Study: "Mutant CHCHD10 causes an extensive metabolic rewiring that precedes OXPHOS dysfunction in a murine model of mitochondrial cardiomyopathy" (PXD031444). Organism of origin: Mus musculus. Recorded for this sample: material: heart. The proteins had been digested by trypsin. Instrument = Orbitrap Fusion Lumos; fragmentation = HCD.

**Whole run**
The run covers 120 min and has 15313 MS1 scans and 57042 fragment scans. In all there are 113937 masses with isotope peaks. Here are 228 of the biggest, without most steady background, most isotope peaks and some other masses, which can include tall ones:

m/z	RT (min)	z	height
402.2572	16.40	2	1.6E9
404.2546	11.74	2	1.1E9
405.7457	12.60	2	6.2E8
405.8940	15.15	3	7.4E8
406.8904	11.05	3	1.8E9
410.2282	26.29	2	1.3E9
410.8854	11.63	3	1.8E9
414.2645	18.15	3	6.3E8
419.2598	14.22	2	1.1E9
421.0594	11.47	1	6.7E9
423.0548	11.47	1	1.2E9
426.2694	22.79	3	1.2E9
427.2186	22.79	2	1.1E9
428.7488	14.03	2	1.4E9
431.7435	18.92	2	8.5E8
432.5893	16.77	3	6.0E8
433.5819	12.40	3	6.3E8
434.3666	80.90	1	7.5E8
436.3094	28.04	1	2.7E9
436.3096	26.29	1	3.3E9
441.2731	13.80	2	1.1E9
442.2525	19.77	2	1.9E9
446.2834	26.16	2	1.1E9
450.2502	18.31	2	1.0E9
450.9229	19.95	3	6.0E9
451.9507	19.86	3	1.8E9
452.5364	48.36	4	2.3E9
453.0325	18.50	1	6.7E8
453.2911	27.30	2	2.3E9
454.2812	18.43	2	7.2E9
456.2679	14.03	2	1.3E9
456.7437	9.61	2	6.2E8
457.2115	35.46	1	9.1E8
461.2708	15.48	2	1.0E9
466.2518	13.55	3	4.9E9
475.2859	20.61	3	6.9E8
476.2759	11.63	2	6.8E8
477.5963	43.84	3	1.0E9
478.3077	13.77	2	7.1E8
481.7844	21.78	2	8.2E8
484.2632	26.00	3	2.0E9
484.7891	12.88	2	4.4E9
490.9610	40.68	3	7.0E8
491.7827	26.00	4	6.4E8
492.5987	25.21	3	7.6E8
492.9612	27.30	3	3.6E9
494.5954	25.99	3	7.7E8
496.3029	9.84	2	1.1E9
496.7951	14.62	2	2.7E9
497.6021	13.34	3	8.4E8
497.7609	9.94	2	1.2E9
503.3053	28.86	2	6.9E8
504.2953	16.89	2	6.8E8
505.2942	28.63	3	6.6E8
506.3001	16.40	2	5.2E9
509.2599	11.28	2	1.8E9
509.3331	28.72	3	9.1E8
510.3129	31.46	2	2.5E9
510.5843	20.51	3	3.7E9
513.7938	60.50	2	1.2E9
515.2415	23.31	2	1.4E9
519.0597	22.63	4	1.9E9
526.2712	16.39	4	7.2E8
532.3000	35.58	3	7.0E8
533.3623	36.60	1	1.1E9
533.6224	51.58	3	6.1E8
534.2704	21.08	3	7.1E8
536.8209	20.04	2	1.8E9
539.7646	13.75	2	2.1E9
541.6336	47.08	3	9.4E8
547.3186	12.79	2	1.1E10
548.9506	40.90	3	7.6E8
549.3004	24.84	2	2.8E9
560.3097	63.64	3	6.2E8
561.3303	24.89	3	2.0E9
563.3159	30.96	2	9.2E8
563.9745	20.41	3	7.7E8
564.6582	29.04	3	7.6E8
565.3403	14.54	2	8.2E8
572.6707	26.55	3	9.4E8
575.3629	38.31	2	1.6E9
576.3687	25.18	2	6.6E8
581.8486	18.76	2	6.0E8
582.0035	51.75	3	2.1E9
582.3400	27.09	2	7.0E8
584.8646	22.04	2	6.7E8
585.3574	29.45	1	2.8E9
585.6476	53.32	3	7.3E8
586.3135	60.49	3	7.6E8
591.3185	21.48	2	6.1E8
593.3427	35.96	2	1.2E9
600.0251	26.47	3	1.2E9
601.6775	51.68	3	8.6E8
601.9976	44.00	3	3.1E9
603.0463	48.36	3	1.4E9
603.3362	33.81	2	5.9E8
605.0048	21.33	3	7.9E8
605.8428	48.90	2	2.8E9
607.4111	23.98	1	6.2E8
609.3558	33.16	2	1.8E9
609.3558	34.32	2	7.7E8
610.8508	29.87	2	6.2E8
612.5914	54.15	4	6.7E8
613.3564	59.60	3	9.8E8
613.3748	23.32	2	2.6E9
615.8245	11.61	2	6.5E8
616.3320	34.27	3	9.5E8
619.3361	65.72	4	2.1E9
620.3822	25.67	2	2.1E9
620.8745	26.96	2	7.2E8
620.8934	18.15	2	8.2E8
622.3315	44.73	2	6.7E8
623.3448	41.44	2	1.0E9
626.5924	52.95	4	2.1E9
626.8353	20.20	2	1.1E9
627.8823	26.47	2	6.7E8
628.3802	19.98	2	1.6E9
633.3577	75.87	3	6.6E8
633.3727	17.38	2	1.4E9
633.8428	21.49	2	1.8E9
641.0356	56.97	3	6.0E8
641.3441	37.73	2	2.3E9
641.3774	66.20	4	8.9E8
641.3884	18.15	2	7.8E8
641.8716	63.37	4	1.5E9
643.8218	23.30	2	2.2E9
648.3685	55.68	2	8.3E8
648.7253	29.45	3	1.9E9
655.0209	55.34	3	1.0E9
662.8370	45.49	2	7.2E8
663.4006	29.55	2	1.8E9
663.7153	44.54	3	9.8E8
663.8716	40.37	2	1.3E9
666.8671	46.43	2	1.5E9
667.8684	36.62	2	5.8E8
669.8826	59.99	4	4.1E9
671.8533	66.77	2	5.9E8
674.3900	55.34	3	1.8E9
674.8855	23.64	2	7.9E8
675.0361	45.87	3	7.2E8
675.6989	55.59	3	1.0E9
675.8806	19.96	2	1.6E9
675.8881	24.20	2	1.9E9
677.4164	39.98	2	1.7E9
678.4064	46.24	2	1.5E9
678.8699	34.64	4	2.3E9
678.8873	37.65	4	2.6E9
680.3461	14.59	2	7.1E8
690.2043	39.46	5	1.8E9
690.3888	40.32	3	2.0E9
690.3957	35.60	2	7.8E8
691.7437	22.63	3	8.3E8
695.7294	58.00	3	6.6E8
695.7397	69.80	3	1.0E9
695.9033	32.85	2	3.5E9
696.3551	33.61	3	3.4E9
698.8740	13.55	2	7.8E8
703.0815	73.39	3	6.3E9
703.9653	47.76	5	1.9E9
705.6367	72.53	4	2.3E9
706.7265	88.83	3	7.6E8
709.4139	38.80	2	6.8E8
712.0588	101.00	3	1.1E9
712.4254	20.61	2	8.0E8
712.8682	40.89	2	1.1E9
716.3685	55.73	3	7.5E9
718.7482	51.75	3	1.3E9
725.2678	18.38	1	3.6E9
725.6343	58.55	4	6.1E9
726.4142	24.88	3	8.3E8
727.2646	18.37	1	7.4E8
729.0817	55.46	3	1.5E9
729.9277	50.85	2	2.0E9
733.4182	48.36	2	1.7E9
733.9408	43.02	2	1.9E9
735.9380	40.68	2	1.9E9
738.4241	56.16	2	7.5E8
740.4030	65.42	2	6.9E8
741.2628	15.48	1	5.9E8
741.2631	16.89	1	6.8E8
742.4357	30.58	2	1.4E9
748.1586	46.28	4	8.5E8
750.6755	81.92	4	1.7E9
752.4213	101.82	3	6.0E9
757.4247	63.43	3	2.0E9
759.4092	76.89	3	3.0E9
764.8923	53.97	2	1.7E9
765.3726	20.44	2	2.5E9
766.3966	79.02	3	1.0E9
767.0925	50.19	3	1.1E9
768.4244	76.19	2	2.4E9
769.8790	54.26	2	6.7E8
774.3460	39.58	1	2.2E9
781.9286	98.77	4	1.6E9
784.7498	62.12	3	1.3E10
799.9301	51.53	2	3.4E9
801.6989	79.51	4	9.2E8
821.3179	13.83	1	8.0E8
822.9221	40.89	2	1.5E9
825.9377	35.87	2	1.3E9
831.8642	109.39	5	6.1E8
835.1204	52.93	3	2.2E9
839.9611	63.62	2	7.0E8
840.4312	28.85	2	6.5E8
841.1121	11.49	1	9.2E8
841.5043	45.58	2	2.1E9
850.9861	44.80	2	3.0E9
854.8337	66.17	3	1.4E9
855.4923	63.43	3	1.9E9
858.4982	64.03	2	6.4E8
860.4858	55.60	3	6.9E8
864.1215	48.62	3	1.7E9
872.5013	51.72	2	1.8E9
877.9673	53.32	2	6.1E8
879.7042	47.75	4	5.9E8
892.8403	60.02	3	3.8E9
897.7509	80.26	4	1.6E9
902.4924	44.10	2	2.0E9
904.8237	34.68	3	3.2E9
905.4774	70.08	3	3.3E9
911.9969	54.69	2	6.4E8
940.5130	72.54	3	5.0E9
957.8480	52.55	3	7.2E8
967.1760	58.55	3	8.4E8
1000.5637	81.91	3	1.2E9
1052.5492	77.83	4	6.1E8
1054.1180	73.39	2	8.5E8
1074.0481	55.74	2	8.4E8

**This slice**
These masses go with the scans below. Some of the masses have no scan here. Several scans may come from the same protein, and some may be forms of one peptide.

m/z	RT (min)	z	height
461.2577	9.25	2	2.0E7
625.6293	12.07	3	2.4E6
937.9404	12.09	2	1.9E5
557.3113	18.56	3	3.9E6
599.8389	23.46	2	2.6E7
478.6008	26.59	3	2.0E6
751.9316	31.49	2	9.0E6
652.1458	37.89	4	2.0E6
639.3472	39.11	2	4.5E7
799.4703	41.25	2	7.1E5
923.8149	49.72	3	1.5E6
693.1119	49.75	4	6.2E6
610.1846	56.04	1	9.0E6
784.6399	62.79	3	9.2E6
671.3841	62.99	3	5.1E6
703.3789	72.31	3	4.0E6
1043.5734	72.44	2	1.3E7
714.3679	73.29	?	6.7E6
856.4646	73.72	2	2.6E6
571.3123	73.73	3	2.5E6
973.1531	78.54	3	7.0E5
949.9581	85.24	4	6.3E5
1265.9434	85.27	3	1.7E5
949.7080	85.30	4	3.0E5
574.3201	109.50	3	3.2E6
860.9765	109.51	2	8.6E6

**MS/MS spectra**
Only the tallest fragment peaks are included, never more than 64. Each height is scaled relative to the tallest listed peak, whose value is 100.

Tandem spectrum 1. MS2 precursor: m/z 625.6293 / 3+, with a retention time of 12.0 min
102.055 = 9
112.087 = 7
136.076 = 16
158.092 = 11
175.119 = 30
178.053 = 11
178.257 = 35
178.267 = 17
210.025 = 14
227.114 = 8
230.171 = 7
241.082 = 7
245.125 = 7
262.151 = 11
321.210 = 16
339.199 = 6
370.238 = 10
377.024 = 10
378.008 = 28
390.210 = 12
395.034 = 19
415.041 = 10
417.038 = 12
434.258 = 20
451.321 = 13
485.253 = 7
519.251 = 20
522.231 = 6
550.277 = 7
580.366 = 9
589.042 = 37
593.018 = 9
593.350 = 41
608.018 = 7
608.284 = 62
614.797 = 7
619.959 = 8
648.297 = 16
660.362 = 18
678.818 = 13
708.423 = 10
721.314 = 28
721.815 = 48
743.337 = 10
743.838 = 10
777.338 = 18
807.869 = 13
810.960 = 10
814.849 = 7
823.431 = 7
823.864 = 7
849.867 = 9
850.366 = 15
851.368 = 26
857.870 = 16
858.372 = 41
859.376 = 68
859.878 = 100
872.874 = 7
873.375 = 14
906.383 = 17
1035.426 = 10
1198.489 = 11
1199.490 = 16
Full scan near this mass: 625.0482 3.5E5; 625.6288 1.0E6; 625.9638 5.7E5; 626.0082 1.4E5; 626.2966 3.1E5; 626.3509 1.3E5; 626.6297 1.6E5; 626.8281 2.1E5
Ranking:
1. (tmtpro)-ESRYEEEEEQSR (prob. 99%)
Matched peaks: imm(E) 102.06, imm(R-NH3) 112.09, imm(Y) 136.08, y1-NH3 158.09, y1 175.12, y2-NH3 245.13, y2 262.15, b3²⁺ 339.20, y3 390.21, b1 434.26, b5²⁺ 485.25, y4 519.25, prec-NH3³⁺ 619.96, y5 648.30, b3-NH3 660.36, b8²⁺ 678.82, y11²⁺ 721.31, y11²⁺ iso1 721.82, b9²⁺ 743.34, b9²⁺ iso1 743.84, y6 777.34, b4-NH3 823.43, y7 906.38, y8 1035.43, y9 1198.49, y9 iso1 1199.49

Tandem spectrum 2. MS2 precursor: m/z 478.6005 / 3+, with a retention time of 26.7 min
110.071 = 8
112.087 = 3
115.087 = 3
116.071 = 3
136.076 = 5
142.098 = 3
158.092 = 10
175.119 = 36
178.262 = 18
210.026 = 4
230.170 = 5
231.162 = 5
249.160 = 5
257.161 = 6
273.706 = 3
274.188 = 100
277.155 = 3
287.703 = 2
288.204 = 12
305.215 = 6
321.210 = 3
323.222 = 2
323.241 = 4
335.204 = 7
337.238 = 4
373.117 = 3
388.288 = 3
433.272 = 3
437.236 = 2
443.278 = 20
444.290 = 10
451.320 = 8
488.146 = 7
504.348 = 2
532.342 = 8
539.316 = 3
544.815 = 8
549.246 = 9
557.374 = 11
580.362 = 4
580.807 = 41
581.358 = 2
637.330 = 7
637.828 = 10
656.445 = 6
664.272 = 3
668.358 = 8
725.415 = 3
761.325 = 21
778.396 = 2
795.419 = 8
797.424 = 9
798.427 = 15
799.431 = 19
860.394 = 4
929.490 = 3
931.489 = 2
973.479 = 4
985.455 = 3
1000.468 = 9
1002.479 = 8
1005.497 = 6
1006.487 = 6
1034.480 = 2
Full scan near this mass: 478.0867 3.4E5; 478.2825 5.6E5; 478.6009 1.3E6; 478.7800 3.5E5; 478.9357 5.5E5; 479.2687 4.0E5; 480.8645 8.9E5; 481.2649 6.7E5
Ranking:
1. (tmtpro)-RLVPDC(cam)DVR (prob. 99%)
Matched peaks: imm(R-NH3) 112.09, y1-NH3 158.09, y1 175.12, b1²⁺ 231.16, y2-NH3 257.16, y2 274.19, b2²⁺ 287.70, whole tag 305.22, b3²⁺ 337.24, internal PDC(cam) 373.12, b5²⁺ 443.28, internal PDC(cam)D 488.15, y4 549.25, b2-NH3 557.37, b7²⁺ 580.81, b3-NH3 656.45, y5 664.27, y6 761.33, y7 860.39, y8 973.48

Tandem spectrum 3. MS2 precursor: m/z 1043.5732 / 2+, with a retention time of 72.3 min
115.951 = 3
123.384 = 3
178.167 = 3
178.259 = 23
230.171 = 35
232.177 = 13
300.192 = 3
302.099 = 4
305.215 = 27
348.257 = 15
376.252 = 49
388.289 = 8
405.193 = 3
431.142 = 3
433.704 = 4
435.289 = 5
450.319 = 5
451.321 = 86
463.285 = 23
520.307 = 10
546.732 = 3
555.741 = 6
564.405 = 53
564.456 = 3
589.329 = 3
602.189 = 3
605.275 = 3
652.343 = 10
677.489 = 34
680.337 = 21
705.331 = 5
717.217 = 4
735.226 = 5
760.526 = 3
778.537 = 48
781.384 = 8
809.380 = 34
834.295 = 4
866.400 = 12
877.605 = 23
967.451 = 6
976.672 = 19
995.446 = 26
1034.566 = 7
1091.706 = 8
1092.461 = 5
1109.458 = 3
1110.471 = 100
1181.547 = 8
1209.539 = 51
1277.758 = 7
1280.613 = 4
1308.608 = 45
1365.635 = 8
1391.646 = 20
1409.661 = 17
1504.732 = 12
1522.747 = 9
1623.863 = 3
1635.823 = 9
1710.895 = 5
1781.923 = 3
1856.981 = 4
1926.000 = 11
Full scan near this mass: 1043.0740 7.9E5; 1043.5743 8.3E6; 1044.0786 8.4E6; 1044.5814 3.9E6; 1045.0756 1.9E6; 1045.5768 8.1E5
Ranking:
1. (tmtpro)-ASGC(cam)EGEDVVTLLK(tmtpro) (prob. 99%)
Matched peaks: internal VVT 300.19, internal GED 302.10, whole tag 305.22, a1 348.26, b1 376.25, internal EGED 431.14, a2 435.29, y1 451.32, b2 463.29, b3 520.31, y2 564.41, a4 652.34, y3 677.49, b4 680.34, y4-H2O 760.53, y4 778.54, a5 781.38, b5 809.38, b6 866.40, y5 877.61, a7 967.45, y6 976.67, b7 995.45, prec-H2O²⁺ 1034.57, y7 1091.71, b8-H2O 1092.46, b8 1110.47, a9 1181.55, b9 1209.54, y9 1277.76, a10 1280.61, b10 1308.61, b11-H2O 1391.65, b11 1409.66, b12-H2O 1504.73, b12 1522.75, y12 1623.86, b13 1635.82, y13 1710.90

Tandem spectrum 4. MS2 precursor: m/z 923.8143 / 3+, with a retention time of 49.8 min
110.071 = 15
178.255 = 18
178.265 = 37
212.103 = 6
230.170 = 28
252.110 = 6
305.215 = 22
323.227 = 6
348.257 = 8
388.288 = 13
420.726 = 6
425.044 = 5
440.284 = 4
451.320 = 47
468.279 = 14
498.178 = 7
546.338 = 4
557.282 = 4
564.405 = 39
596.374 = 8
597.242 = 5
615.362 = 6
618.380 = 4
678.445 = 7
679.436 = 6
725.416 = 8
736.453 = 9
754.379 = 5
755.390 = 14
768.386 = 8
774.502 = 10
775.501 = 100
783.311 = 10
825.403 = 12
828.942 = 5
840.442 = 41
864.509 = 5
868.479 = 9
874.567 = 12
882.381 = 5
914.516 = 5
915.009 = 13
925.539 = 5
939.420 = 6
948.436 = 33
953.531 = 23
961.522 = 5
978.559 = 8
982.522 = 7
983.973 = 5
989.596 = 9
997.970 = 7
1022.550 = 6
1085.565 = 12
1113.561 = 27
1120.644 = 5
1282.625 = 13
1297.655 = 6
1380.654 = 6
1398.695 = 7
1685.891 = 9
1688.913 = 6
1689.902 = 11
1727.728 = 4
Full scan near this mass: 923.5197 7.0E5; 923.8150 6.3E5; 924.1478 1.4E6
Ranking:
1. K(tmtpro)YEDIC(cam)PSTHNMDVPNIK(tmtpro) (prob. 70%)
2. (tmtpro)-KYEDIC(cam)PSTHNMDVPNIK(tmtpro) (prob. 25%)
The fragments leave the site open.
Matched peaks for the first candidate: imm(H) 110.07, internal PN 212.10, internal HN 252.11, whole tag 305.22, b4²⁺ 420.73, y1 451.32, internal HNMD 498.18, b6²⁺ 557.28, y2 564.41, b2 596.37, y3 678.45, b3 725.42, b10²⁺ 768.39, y4 775.50, b11²⁺ 825.40, y12²⁺ 828.94, b4 840.44, y5 874.57, a5 925.54, b13-H2O²⁺ 939.42, b13²⁺ 948.44, b5 953.53, y6 989.60, b14²⁺ 997.97, a6 1085.57, b6 1113.56, y7 1120.64, b8 1297.66, b9 1398.70

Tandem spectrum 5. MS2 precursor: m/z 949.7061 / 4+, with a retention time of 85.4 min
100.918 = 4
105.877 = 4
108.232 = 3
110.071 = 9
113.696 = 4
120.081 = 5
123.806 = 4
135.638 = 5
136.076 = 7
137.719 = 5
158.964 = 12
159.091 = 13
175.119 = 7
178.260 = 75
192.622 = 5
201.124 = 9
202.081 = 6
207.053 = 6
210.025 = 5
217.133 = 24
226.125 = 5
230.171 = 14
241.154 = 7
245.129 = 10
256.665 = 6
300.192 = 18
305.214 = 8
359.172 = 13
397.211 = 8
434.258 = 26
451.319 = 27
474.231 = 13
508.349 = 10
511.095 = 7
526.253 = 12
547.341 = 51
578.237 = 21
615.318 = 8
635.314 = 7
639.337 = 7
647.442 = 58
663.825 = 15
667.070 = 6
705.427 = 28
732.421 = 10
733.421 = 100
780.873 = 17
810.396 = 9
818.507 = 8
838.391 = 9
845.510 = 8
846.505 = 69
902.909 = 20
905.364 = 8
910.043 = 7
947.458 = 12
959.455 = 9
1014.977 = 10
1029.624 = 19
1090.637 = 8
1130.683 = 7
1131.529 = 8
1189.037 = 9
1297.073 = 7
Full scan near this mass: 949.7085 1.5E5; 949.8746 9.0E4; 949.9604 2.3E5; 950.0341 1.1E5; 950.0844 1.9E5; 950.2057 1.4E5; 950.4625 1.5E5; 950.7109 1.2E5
Ranking:
1. (tmtpro)-ELWIPFNSEDSQQLEDAYGSGK(tmtpro)DC(cam)NER (prob. 99%)
Matched peaks: imm(F) 120.08, imm(Y) 136.08, imm(W) 159.09, y1 175.12, internal NS 202.08, internal PF-CO 217.13, internal PF 245.13, whole tag 305.21, internal PFN 359.17, b1 434.26, b2 547.34, y4 578.24, y8²⁺ 635.31, y9²⁺ 663.83, a3 705.43, b3 733.42, y11²⁺ 780.87, a4 818.51, y12²⁺ 838.39, b4 846.51, y13²⁺ 902.91, y14²⁺ 959.46, y15-NH3²⁺ 1014.98, b6 1090.64

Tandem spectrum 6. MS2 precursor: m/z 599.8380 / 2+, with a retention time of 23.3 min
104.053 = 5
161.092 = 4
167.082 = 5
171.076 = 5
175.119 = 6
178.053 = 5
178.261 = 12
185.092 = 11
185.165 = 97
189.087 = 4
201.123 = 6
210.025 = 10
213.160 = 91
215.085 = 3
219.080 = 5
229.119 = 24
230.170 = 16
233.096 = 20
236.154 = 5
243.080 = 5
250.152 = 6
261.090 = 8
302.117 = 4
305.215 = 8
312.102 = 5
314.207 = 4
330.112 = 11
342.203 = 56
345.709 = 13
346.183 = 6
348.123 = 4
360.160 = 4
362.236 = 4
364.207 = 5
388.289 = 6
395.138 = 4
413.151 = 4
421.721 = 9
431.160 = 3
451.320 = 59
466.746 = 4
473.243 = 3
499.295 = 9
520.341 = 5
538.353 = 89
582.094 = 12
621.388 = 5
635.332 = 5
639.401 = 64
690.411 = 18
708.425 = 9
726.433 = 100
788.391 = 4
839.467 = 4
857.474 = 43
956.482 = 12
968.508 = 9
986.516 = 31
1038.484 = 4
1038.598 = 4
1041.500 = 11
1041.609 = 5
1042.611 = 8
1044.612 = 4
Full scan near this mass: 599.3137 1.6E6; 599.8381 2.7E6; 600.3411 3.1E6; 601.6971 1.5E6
Ranking:
1. IVEMSTSK(tmtpro) (prob. 99%)
Matched peaks: imm(M) 104.05, internal ST-CO 161.09, internal ST-H2O 171.08, a2 185.17, internal ST 189.09, internal VE-CO 201.12, b2 213.16, internal MS 219.08, internal VE 229.12, internal EM-CO 233.10, internal EM-H2O 243.08, internal EM 261.09, whole tag 305.22, a3 314.21, internal EMS-H2O 330.11, b3 342.20, internal EMS 348.12, internal VEM 360.16, y1 451.32, b4 473.24, y2-H2O 520.34, y2 538.35, y3-H2O 621.39, y3 639.40, y4-H2O 708.43, y4 726.43, y5-H2O 839.47, y5 857.47, y6-H2O 968.51, y6 986.52

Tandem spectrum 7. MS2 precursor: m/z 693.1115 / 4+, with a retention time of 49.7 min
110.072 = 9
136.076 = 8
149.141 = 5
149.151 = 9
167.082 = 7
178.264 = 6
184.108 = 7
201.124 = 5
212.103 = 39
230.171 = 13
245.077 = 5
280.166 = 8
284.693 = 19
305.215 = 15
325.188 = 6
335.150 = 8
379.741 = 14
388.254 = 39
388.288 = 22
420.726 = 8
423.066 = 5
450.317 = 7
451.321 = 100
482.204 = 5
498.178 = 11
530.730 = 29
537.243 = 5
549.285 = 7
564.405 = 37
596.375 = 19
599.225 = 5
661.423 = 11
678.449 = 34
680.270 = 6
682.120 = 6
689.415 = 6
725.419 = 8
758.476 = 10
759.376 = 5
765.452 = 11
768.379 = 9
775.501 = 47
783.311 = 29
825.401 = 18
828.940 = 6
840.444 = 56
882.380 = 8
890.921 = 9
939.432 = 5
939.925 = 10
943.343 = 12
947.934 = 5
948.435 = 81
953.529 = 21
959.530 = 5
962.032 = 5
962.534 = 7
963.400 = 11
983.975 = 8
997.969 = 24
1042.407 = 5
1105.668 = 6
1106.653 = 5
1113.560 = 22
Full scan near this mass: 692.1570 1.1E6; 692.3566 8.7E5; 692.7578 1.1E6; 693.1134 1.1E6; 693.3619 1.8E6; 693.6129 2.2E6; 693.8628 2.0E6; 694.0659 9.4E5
Ranking:
1. K(tmtpro)YEDIC(cam)PSTHNMDVPNIK(tmtpro) (prob. 85%)
2. (tmtpro)-KYEDIC(cam)PSTHNMDVPNIK(tmtpro) (prob. 10%)
The fragments leave the site open.
Matched peaks for the first candidate: imm(H) 110.07, imm(Y) 136.08, internal PN-CO 184.11, internal PN 212.10, internal ED 245.08, whole tag 305.22, internal PNI 325.19, y4-NH3²⁺ 379.74, y4²⁺ 388.25, b4²⁺ 420.73, y1 451.32, internal HNMD 498.18, internal PSTHN 537.24, y2 564.41, b2 596.38, y3-NH3 661.42, y3 678.45, b3 725.42, y4-NH3 758.48, b10-H2O²⁺ 759.38, b10²⁺ 768.38, y4 775.50, b11²⁺ 825.40, y12²⁺ 828.94, b4 840.44, b12²⁺ 890.92, b13-H2O²⁺ 939.43, b13-NH3²⁺ 939.93, b13²⁺ 948.44, b5 953.53, b14²⁺ 997.97, b6 1113.56

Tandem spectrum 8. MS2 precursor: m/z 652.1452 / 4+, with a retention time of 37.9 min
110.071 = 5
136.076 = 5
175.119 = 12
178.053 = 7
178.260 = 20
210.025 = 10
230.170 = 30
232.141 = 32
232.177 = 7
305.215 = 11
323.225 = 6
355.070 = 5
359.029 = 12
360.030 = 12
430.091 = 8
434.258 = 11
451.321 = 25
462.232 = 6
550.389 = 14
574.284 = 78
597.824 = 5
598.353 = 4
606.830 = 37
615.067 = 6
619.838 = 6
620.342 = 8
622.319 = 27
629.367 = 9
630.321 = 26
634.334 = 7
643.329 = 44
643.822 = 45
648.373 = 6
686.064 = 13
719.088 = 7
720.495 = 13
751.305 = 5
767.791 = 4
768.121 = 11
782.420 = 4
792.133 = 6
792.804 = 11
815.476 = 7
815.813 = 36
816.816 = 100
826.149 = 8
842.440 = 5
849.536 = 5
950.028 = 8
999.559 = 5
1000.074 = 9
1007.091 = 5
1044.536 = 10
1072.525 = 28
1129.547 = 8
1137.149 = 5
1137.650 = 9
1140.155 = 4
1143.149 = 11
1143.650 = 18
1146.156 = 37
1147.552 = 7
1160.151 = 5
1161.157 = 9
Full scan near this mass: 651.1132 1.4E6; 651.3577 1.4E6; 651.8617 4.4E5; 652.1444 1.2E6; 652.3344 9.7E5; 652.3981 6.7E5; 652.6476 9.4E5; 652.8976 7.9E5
Ranking:
1. (tmtpro)-EAEEK(tmtpro)EK(tmtpro)EGIVK(tmtpro) (prob. 90%)
Matched peaks: whole tag 305.22, b1 434.26, y1 451.32, y2 550.39, y8³⁺ 615.07, b8³⁺ 629.37, b3 634.33, b9³⁺ 648.37, b10³⁺ 686.06, b11³⁺ 719.09, y4 720.50, y5 849.54

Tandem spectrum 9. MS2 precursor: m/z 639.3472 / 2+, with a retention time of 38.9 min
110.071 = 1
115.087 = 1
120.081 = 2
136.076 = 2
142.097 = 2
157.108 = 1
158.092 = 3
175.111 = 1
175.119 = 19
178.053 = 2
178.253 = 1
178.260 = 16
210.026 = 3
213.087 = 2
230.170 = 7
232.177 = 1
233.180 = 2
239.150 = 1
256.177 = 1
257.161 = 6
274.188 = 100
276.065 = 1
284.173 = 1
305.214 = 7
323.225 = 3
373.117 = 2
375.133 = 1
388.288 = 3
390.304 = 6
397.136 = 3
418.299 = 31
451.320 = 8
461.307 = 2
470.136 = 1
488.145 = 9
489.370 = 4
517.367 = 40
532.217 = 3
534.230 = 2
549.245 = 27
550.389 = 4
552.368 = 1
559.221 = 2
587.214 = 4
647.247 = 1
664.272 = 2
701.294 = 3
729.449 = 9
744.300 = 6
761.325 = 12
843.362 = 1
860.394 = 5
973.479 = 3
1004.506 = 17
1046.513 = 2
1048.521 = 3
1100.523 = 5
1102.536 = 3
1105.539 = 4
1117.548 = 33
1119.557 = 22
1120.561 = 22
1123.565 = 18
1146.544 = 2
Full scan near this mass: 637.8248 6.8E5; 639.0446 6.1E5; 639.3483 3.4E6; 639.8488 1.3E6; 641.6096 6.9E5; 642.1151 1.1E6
Compared with scan 2, this peptide measures about 156.10 Da lighter. Shared peaks include scan 2's y1, y2, y4, y5, y6 and y7.
Ranking:
1. (tmtpro)-LVPDC(cam)DVR (prob. 99%)
Matched peaks: y1-H2O 157.11, y1-NH3 158.09, y1 175.12, internal PD 213.09, y2-H2O 256.18, y2-NH3 257.16, y2 274.19, internal DC(cam) 276.07, whole tag 305.21, internal PDC(cam) 373.12, internal C(cam)DV 375.13, a1 390.30, b1 418.30, internal PDC(cam)D 488.15, a2 489.37, b2 517.37, y4-NH3 532.22, y4 549.25, internal PDC(cam)DV 587.21, y5-NH3 647.25, y5 664.27, b4 729.45, y6-NH3 744.30, y6 761.33, y7-NH3 843.36, y7 860.39, b6 1004.51

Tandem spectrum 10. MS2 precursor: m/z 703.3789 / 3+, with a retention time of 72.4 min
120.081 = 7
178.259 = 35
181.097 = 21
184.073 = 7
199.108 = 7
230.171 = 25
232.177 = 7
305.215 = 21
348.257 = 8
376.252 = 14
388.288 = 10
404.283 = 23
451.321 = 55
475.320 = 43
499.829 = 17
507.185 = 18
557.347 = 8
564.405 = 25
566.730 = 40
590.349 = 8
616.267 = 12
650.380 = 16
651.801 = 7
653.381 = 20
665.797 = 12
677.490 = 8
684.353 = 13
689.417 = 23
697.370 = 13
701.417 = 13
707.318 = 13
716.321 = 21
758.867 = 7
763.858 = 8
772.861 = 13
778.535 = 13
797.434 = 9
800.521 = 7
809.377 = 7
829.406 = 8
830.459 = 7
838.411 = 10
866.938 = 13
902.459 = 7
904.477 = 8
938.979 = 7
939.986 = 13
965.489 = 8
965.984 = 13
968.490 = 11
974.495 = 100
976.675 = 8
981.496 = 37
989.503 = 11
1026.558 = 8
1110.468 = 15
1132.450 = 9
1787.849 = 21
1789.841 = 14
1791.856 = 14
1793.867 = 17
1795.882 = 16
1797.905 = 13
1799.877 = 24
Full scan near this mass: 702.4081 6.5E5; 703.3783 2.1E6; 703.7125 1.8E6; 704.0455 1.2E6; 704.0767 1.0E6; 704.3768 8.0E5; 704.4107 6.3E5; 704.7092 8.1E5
Against scan 3, this peptide measures about 21.98 Da heavier. Shared peaks include scan 3's b1, b5, y1, y2, y3, y4 and y6. Shifted by that mass: that scan's b8 to 1132.45.
Ranking:
1. (tmtpro)-ASGC(cam)EGEDVVTLLK(tmtpro) + a sodium ion in place of a proton (+21.982 Da) (site open) (prob. 90%)
Matched peaks: whole tag 305.22, a1 348.26, b1 376.25, y1 451.32, y7²⁺ 557.35, y2 564.41, y9²⁺ 650.38, y3 677.49, prec-H2O³⁺ 697.37, y4 778.54, b5 809.38, y13²⁺ 866.94, y6 976.68, b8 1132.45

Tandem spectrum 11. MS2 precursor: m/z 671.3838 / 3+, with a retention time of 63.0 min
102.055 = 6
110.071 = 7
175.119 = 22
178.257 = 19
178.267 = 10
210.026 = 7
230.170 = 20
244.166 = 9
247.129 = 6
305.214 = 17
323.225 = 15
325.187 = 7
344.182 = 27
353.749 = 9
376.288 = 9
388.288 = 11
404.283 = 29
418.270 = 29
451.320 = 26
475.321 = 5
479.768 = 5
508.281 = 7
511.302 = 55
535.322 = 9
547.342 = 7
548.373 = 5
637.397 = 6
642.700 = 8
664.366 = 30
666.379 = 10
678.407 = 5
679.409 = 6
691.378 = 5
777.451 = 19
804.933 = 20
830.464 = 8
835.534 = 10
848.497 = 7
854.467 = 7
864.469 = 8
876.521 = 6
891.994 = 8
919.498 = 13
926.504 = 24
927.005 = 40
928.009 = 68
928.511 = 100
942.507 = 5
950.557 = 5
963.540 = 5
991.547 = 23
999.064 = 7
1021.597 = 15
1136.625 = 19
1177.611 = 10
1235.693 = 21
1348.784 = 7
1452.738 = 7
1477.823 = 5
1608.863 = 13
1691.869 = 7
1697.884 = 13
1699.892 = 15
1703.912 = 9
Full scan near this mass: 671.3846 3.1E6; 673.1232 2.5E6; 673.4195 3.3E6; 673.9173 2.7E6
Ranking:
1. (tmtpro)-VMEIVDADEK(tmtpro)VR (prob. 99%)
Matched peaks: imm(E) 102.06, y1 175.12, whole tag 305.21, y3²⁺ 353.75, a1 376.29, b1 404.28, y4²⁺ 418.27, y6²⁺ 511.30, b2 535.32, b3 664.37, y9-NH3²⁺ 666.38, b4 777.45, y11²⁺ 804.93, y4 835.53, b5 876.52, y5 950.56, b6 991.55, y6 1021.60, y7 1136.63, b8 1177.61, y8 1235.69, y9 1348.78, y10 1477.82, y11 1608.86

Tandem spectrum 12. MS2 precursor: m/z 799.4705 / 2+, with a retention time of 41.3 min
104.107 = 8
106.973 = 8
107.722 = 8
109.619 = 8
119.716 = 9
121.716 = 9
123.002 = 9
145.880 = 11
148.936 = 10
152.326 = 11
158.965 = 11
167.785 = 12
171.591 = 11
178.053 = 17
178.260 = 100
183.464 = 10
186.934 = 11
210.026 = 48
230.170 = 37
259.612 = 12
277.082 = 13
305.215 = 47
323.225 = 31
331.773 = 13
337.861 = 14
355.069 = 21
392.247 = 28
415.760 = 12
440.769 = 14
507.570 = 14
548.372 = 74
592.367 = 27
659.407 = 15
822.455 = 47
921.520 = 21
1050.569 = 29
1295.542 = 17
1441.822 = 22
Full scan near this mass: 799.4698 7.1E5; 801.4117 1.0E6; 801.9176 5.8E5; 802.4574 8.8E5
Ranking:
1. (tmtpro)-SLSTEVEPK(tmtpro) (prob. 99%)
Matched peaks: whole tag 305.22, b1 392.25, y2 548.37, b3 592.37, y3-H2O 659.41, b5 822.46, b6 921.52, b7 1050.57

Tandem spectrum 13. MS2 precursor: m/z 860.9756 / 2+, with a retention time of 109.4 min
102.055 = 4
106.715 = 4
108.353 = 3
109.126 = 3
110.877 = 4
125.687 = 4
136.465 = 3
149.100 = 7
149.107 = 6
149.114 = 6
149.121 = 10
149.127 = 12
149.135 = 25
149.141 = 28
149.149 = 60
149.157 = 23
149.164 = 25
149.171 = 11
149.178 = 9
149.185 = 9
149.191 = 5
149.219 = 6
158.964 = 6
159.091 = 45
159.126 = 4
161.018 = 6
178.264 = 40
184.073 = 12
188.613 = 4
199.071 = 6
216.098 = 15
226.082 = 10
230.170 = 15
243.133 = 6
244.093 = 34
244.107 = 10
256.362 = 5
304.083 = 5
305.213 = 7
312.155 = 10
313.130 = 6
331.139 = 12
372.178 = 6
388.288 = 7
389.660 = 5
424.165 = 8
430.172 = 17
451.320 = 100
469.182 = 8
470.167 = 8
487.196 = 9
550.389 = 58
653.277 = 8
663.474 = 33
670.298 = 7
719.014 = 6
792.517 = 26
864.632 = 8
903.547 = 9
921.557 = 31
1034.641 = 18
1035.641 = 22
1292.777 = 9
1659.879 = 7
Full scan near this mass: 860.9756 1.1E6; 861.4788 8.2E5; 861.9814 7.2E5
Ranking:
1. NEWGSLLEELVK(tmtpro) (prob. 99%)
Matched peaks: imm(E) 102.06, imm(W) 159.09, a2 216.10, b2-H2O 226.08, internal LE 243.13, b2 244.09, internal WG 244.11, whole tag 305.21, internal WGS-H2O 313.13, internal WGS 331.14, internal LEE 372.18, b3 430.17, y1 451.32, b4-H2O 469.18, b4-NH3 470.17, b4 487.20, y2 550.39, y3 663.47, y4 792.52, y5-H2O 903.55, y5 921.56, y6 1034.64, y6 iso1 1035.64

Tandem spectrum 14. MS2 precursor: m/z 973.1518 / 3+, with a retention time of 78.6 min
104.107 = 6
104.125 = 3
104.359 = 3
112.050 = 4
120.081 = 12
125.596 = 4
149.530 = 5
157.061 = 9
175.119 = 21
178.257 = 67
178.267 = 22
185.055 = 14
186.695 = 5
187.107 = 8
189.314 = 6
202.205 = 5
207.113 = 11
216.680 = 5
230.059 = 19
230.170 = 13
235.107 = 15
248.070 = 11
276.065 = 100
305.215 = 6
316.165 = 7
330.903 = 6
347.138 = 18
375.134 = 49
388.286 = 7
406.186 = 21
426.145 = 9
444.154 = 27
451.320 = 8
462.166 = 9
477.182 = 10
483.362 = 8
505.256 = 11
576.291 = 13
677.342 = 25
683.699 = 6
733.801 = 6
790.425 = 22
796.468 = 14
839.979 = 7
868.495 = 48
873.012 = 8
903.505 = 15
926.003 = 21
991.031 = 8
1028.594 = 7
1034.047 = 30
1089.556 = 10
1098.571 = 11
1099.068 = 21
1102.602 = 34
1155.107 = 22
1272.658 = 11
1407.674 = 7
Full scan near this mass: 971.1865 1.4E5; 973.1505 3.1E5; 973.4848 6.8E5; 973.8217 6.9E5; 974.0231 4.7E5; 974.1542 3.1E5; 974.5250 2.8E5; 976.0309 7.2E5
Ranking:
1. C(cam)DVSFLESEDGSGK(tmtpro)GAALITAVAC(cam)R (prob. 99%)
Matched peaks: imm(F) 120.08, y1 175.12, internal VS 187.11, internal SF-CO 207.11, internal SF 235.11, a2 248.07, b2 276.07, whole tag 305.22, a3 347.14, b3 375.13, y3 406.19, b4-H2O 444.15, b4 462.17, y4 505.26, y5 576.29, y6 677.34, y7 790.43, y13²⁺ 796.47, y14²⁺ 839.98, y15²⁺ 868.50, y8 903.51, y16²⁺ 926.00, y18²⁺ 1034.05, y19-H2O²⁺ 1089.56, y19²⁺ 1098.57, y19²⁺ iso1 1099.07, y11 1102.60, y20²⁺ 1155.11

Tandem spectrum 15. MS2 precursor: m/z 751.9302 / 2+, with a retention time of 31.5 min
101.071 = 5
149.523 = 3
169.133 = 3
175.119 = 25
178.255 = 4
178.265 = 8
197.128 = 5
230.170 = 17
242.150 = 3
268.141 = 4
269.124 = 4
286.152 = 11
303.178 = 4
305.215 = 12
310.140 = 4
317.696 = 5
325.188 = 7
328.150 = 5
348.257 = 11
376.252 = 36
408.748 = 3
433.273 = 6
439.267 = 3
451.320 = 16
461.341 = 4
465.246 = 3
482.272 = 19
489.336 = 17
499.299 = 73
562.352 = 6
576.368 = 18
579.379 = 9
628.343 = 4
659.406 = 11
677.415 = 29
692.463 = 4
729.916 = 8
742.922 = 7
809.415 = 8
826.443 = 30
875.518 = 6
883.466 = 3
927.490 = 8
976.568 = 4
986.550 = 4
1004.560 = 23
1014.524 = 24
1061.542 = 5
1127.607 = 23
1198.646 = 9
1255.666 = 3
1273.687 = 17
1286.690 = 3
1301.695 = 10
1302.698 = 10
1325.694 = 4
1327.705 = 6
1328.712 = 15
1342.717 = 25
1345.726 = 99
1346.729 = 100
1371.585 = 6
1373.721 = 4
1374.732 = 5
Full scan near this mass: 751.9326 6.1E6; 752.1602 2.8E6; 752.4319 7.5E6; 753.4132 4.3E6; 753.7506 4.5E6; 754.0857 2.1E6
Ranking:
1. (tmtpro)-ALSTPTEPVQR (prob. 99%)
Matched peaks: imm(Q) 101.07, internal PV-CO 169.13, y1 175.12, internal PV 197.13, y2-NH3 286.15, y2 303.18, whole tag 305.22, internal PTE-H2O 310.14, internal PVQ 325.19, internal PTE 328.15, a1 348.26, b1 376.25, a2 461.34, y4-NH3 482.27, b2 489.34, y4 499.30, b3 576.37, y5 628.34, b4-H2O 659.41, b4 677.42, prec-H2O²⁺ 742.92, y7-NH3 809.42, y7 826.44, b6 875.52, y8 927.49, a7 976.57, b7-H2O 986.55, b7 1004.56, y9 1014.52, y10 1127.61

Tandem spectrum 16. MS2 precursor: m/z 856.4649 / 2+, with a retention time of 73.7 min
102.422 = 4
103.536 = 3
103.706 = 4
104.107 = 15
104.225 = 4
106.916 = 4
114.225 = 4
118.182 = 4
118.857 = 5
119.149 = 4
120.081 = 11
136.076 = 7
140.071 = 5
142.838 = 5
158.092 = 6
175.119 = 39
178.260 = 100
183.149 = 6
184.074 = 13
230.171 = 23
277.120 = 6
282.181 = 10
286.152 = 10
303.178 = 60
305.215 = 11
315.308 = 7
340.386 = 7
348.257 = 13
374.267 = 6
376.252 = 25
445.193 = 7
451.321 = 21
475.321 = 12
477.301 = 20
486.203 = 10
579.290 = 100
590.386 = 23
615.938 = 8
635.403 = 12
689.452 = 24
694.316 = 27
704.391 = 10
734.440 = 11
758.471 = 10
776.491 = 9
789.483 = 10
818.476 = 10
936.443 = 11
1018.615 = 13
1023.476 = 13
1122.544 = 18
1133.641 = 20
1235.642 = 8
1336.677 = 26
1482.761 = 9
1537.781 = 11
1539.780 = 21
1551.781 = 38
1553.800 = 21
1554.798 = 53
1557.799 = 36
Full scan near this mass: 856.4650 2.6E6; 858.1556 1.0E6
Ranking:
1. (tmtpro)-ATIVSLEDFEQR (prob. 99%)
Matched peaks: imm(F) 120.08, y1-NH3 158.09, y1 175.12, internal FE 277.12, y2-NH3 286.15, y2 303.18, whole tag 305.22, a1 348.26, b1 376.25, internal SLED 445.19, b2 477.30, y4 579.29, b3 590.39, b4 689.45, y5 694.32, b5-H2O 758.47, b5 776.49, y7 936.44, b7 1018.62, y8 1023.48, y9 1122.54, b8 1133.64, y11 1336.68

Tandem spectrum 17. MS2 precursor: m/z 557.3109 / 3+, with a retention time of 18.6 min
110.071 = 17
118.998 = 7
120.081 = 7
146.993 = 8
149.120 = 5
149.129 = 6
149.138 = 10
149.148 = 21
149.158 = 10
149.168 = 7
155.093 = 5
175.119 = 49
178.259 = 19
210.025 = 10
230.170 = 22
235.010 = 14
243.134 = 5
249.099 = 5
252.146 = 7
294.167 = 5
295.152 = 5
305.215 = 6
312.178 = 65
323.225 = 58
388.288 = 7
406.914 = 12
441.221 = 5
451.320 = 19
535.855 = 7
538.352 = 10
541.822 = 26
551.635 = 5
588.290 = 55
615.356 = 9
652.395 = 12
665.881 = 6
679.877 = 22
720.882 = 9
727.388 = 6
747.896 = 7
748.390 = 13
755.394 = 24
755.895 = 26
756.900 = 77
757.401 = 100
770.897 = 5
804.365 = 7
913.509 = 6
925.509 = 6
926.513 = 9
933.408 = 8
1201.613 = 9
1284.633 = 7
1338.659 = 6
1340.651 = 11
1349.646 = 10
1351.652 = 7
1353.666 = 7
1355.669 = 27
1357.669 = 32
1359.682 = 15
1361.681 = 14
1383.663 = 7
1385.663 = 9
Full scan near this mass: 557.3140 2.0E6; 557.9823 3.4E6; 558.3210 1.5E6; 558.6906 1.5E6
Ranking:
1. (tmtpro)-K(tmtpro)ETDFEHR (prob. 99%)
Matched peaks: imm(H) 110.07, imm(F) 120.08, y1 175.12, y2-H2O 294.17, y2-NH3 295.15, whole tag 305.22, y2 312.18, y3 441.22, b4²⁺ 541.82, prec-NH3³⁺ 551.64, y4 588.29, b5²⁺ 615.36, b6²⁺ 679.88, y6 804.37, y7 933.41

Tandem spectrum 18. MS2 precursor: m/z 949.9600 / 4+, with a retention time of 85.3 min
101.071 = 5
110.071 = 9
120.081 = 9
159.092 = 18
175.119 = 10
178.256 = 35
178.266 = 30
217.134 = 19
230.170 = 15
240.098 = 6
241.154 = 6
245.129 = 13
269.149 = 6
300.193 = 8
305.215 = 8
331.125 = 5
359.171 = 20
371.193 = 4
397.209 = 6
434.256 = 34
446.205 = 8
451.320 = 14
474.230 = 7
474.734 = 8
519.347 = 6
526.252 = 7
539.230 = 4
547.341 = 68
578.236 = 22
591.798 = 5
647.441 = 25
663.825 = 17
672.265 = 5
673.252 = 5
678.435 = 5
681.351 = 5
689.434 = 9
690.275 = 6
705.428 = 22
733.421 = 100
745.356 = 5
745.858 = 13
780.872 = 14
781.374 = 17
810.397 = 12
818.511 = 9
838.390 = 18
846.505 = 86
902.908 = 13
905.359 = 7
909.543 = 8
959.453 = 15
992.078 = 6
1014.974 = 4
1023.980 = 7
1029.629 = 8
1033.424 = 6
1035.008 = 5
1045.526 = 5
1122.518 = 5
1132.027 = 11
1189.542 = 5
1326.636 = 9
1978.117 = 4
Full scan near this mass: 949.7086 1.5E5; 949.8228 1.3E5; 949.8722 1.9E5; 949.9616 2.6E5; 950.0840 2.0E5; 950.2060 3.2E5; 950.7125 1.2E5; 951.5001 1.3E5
Ranking:
1. (tmtpro)-ELWIPFNSEDSQQLEDAYGSGK(tmtpro)DC(cam)NER at M+1 (prob. 95%)
Matched peaks: imm(Q) 101.07, imm(F) 120.08, imm(W) 159.09, y1 175.12, internal PF-CO 217.13, internal PF 245.13, whole tag 305.22, internal NSE 331.13, internal PFN 359.17, internal QLE 371.19, b1 434.26, internal PFNS 446.21, a2 519.35, b2 547.34, y4 578.24, y7²⁺ 591.80, y9²⁺ 663.83, internal PFNSED 690.28, a3 705.43, b3 733.42, y10²⁺ 745.36, y10²⁺ iso1 745.86, y11²⁺ 780.87, y11²⁺ iso1 781.37, a4 818.51, y12²⁺ 838.39, b4 846.51, y13²⁺ 902.91, y14²⁺ 959.45, y15-NH3²⁺ 1014.97, y17-NH3²⁺ 1122.52, y9 1326.64

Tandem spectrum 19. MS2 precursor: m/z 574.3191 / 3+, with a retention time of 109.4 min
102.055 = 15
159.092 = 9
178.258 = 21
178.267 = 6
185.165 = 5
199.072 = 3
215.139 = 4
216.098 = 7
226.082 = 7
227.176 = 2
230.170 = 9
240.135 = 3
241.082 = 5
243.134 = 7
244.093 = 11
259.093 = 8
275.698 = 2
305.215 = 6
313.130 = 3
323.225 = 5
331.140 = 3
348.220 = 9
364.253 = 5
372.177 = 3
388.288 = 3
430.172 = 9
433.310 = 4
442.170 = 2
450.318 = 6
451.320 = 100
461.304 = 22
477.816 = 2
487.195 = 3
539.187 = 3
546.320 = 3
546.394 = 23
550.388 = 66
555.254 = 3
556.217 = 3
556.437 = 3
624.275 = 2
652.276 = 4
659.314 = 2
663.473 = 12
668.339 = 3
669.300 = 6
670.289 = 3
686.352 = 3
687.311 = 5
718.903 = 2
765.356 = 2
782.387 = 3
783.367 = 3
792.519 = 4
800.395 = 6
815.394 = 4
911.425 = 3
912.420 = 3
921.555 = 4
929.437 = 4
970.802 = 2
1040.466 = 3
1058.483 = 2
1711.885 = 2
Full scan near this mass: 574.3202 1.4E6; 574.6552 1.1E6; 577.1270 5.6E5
Same neutral mass as scan 13, in a different charge state and at about the same time. Shared peaks include that scan's b2, b3, b4, y1, y2, y3, y4 and y5.
Ranking:
1. NEWGSLLEELVK(tmtpro) (prob. 99%)
Matched peaks: imm(E) 102.06, imm(W) 159.09, internal LE-CO 215.14, a2 216.10, b2-H2O 226.08, internal LL 227.18, internal EE-H2O 241.08, internal LE 243.13, b2 244.09, internal EE 259.09, y2²⁺ 275.70, whole tag 305.22, internal WGS-H2O 313.13, internal WGS 331.14, internal LEE 372.18, b3 430.17, y1-H2O 433.31, y1 451.32, b4 487.20, y2 550.39, b5-H2O 556.22, a6 659.31, y3 663.47, b6-H2O 669.30, b6-NH3 670.29, b6 687.31, b7-H2O 782.39, b7-NH3 783.37, y4 792.52, b7 800.40, b8-H2O 911.43, y5 921.56, b8 929.44, b9-H2O 1040.47, b9 1058.48

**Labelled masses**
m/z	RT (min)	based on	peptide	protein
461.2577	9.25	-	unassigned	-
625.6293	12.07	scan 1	(tmtpro)-ESRYEEEEEQSR	Supt16h
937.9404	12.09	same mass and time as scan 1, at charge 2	(tmtpro)-ESRYEEEEEQSR	Supt16h
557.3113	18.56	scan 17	(tmtpro)-K(tmtpro)ETDFEHR	Pfkl
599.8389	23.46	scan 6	IVEMSTSK(tmtpro)	Eif5a (or a close relative)
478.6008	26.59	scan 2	(tmtpro)-RLVPDC(cam)DVR	Hk2
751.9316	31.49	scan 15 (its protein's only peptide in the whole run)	(tmtpro)-ALSTPTEPVQR	Psmb10 (rests on one peptide)
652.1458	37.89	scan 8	(tmtpro)-EAEEK(tmtpro)EK(tmtpro)EGIVK(tmtpro)	Supt16h
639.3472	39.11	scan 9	(tmtpro)-LVPDC(cam)DVR	Hk2
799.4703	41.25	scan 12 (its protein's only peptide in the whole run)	(tmtpro)-SLSTEVEPK(tmtpro)	Tex2 (rests on one peptide)
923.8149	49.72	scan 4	K(tmtpro)YEDIC(cam)PSTHNMDVPNIK(tmtpro) (site uncertain)	Eif5a (or a close relative)
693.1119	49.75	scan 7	K(tmtpro)YEDIC(cam)PSTHNMDVPNIK(tmtpro) (site uncertain)	Eif5a (or a close relative)
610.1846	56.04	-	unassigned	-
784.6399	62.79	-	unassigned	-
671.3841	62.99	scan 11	(tmtpro)-VMEIVDADEK(tmtpro)VR	Supt16h
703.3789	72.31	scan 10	(tmtpro)-ASGC(cam)EGEDVVTLLK(tmtpro) and a sodium ion in place of a proton (+21.982 Da), position not fixed by the fragments	Hk2
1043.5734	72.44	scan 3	(tmtpro)-ASGC(cam)EGEDVVTLLK(tmtpro)	Hk2
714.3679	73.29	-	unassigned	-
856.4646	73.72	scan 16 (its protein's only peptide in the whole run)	(tmtpro)-ATIVSLEDFEQR	Ndel1 (rests on one peptide)
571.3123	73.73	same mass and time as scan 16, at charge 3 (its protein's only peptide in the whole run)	(tmtpro)-ATIVSLEDFEQR	Ndel1 (rests on one peptide)
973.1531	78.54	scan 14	C(cam)DVSFLESEDGSGK(tmtpro)GAALITAVAC(cam)R	Hk2
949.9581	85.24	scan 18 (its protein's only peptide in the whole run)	(tmtpro)-ELWIPFNSEDSQQLEDAYGSGK(tmtpro)DC(cam)NER at M+1	Ddhd2 (rests on one peptide)
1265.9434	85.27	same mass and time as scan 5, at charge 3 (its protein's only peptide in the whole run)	(tmtpro)-ELWIPFNSEDSQQLEDAYGSGK(tmtpro)DC(cam)NER	Ddhd2 (rests on one peptide)
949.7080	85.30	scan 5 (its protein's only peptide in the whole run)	(tmtpro)-ELWIPFNSEDSQQLEDAYGSGK(tmtpro)DC(cam)NER	Ddhd2 (rests on one peptide)
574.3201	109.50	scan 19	NEWGSLLEELVK(tmtpro)	Pfkl
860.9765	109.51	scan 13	NEWGSLLEELVK(tmtpro)	Pfkl

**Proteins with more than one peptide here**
- Scans 1, 8 and 11: 3 peptides of FACT complex subunit SPT16 (Supt16h, Q920B9). These scans cover residues 202-213, 636-647 and 1003-1014 of its 1047 residues.
- Scans 2, 3, 9, 10 and 14: 4 peptides of Hexokinase-2 (Hk2, O08528). These scans cover residues 433-441, 625-638 and 886-910 of its 917 residues.
- Scans 4, 6 and 7: 2 peptides of Eukaryotic translation initiation factor 5A-1 (Eif5a, P63242). These scans cover residues 40-47 and 68-85 of its 154 residues. Each could also come from a close relative.
- Scans 13, 17 and 19: 2 peptides of ATP-dependent 6-phosphofructokinase, liver type (Pfkl, P12382). These scans cover residues 130-141 and 727-734 of its 780 residues.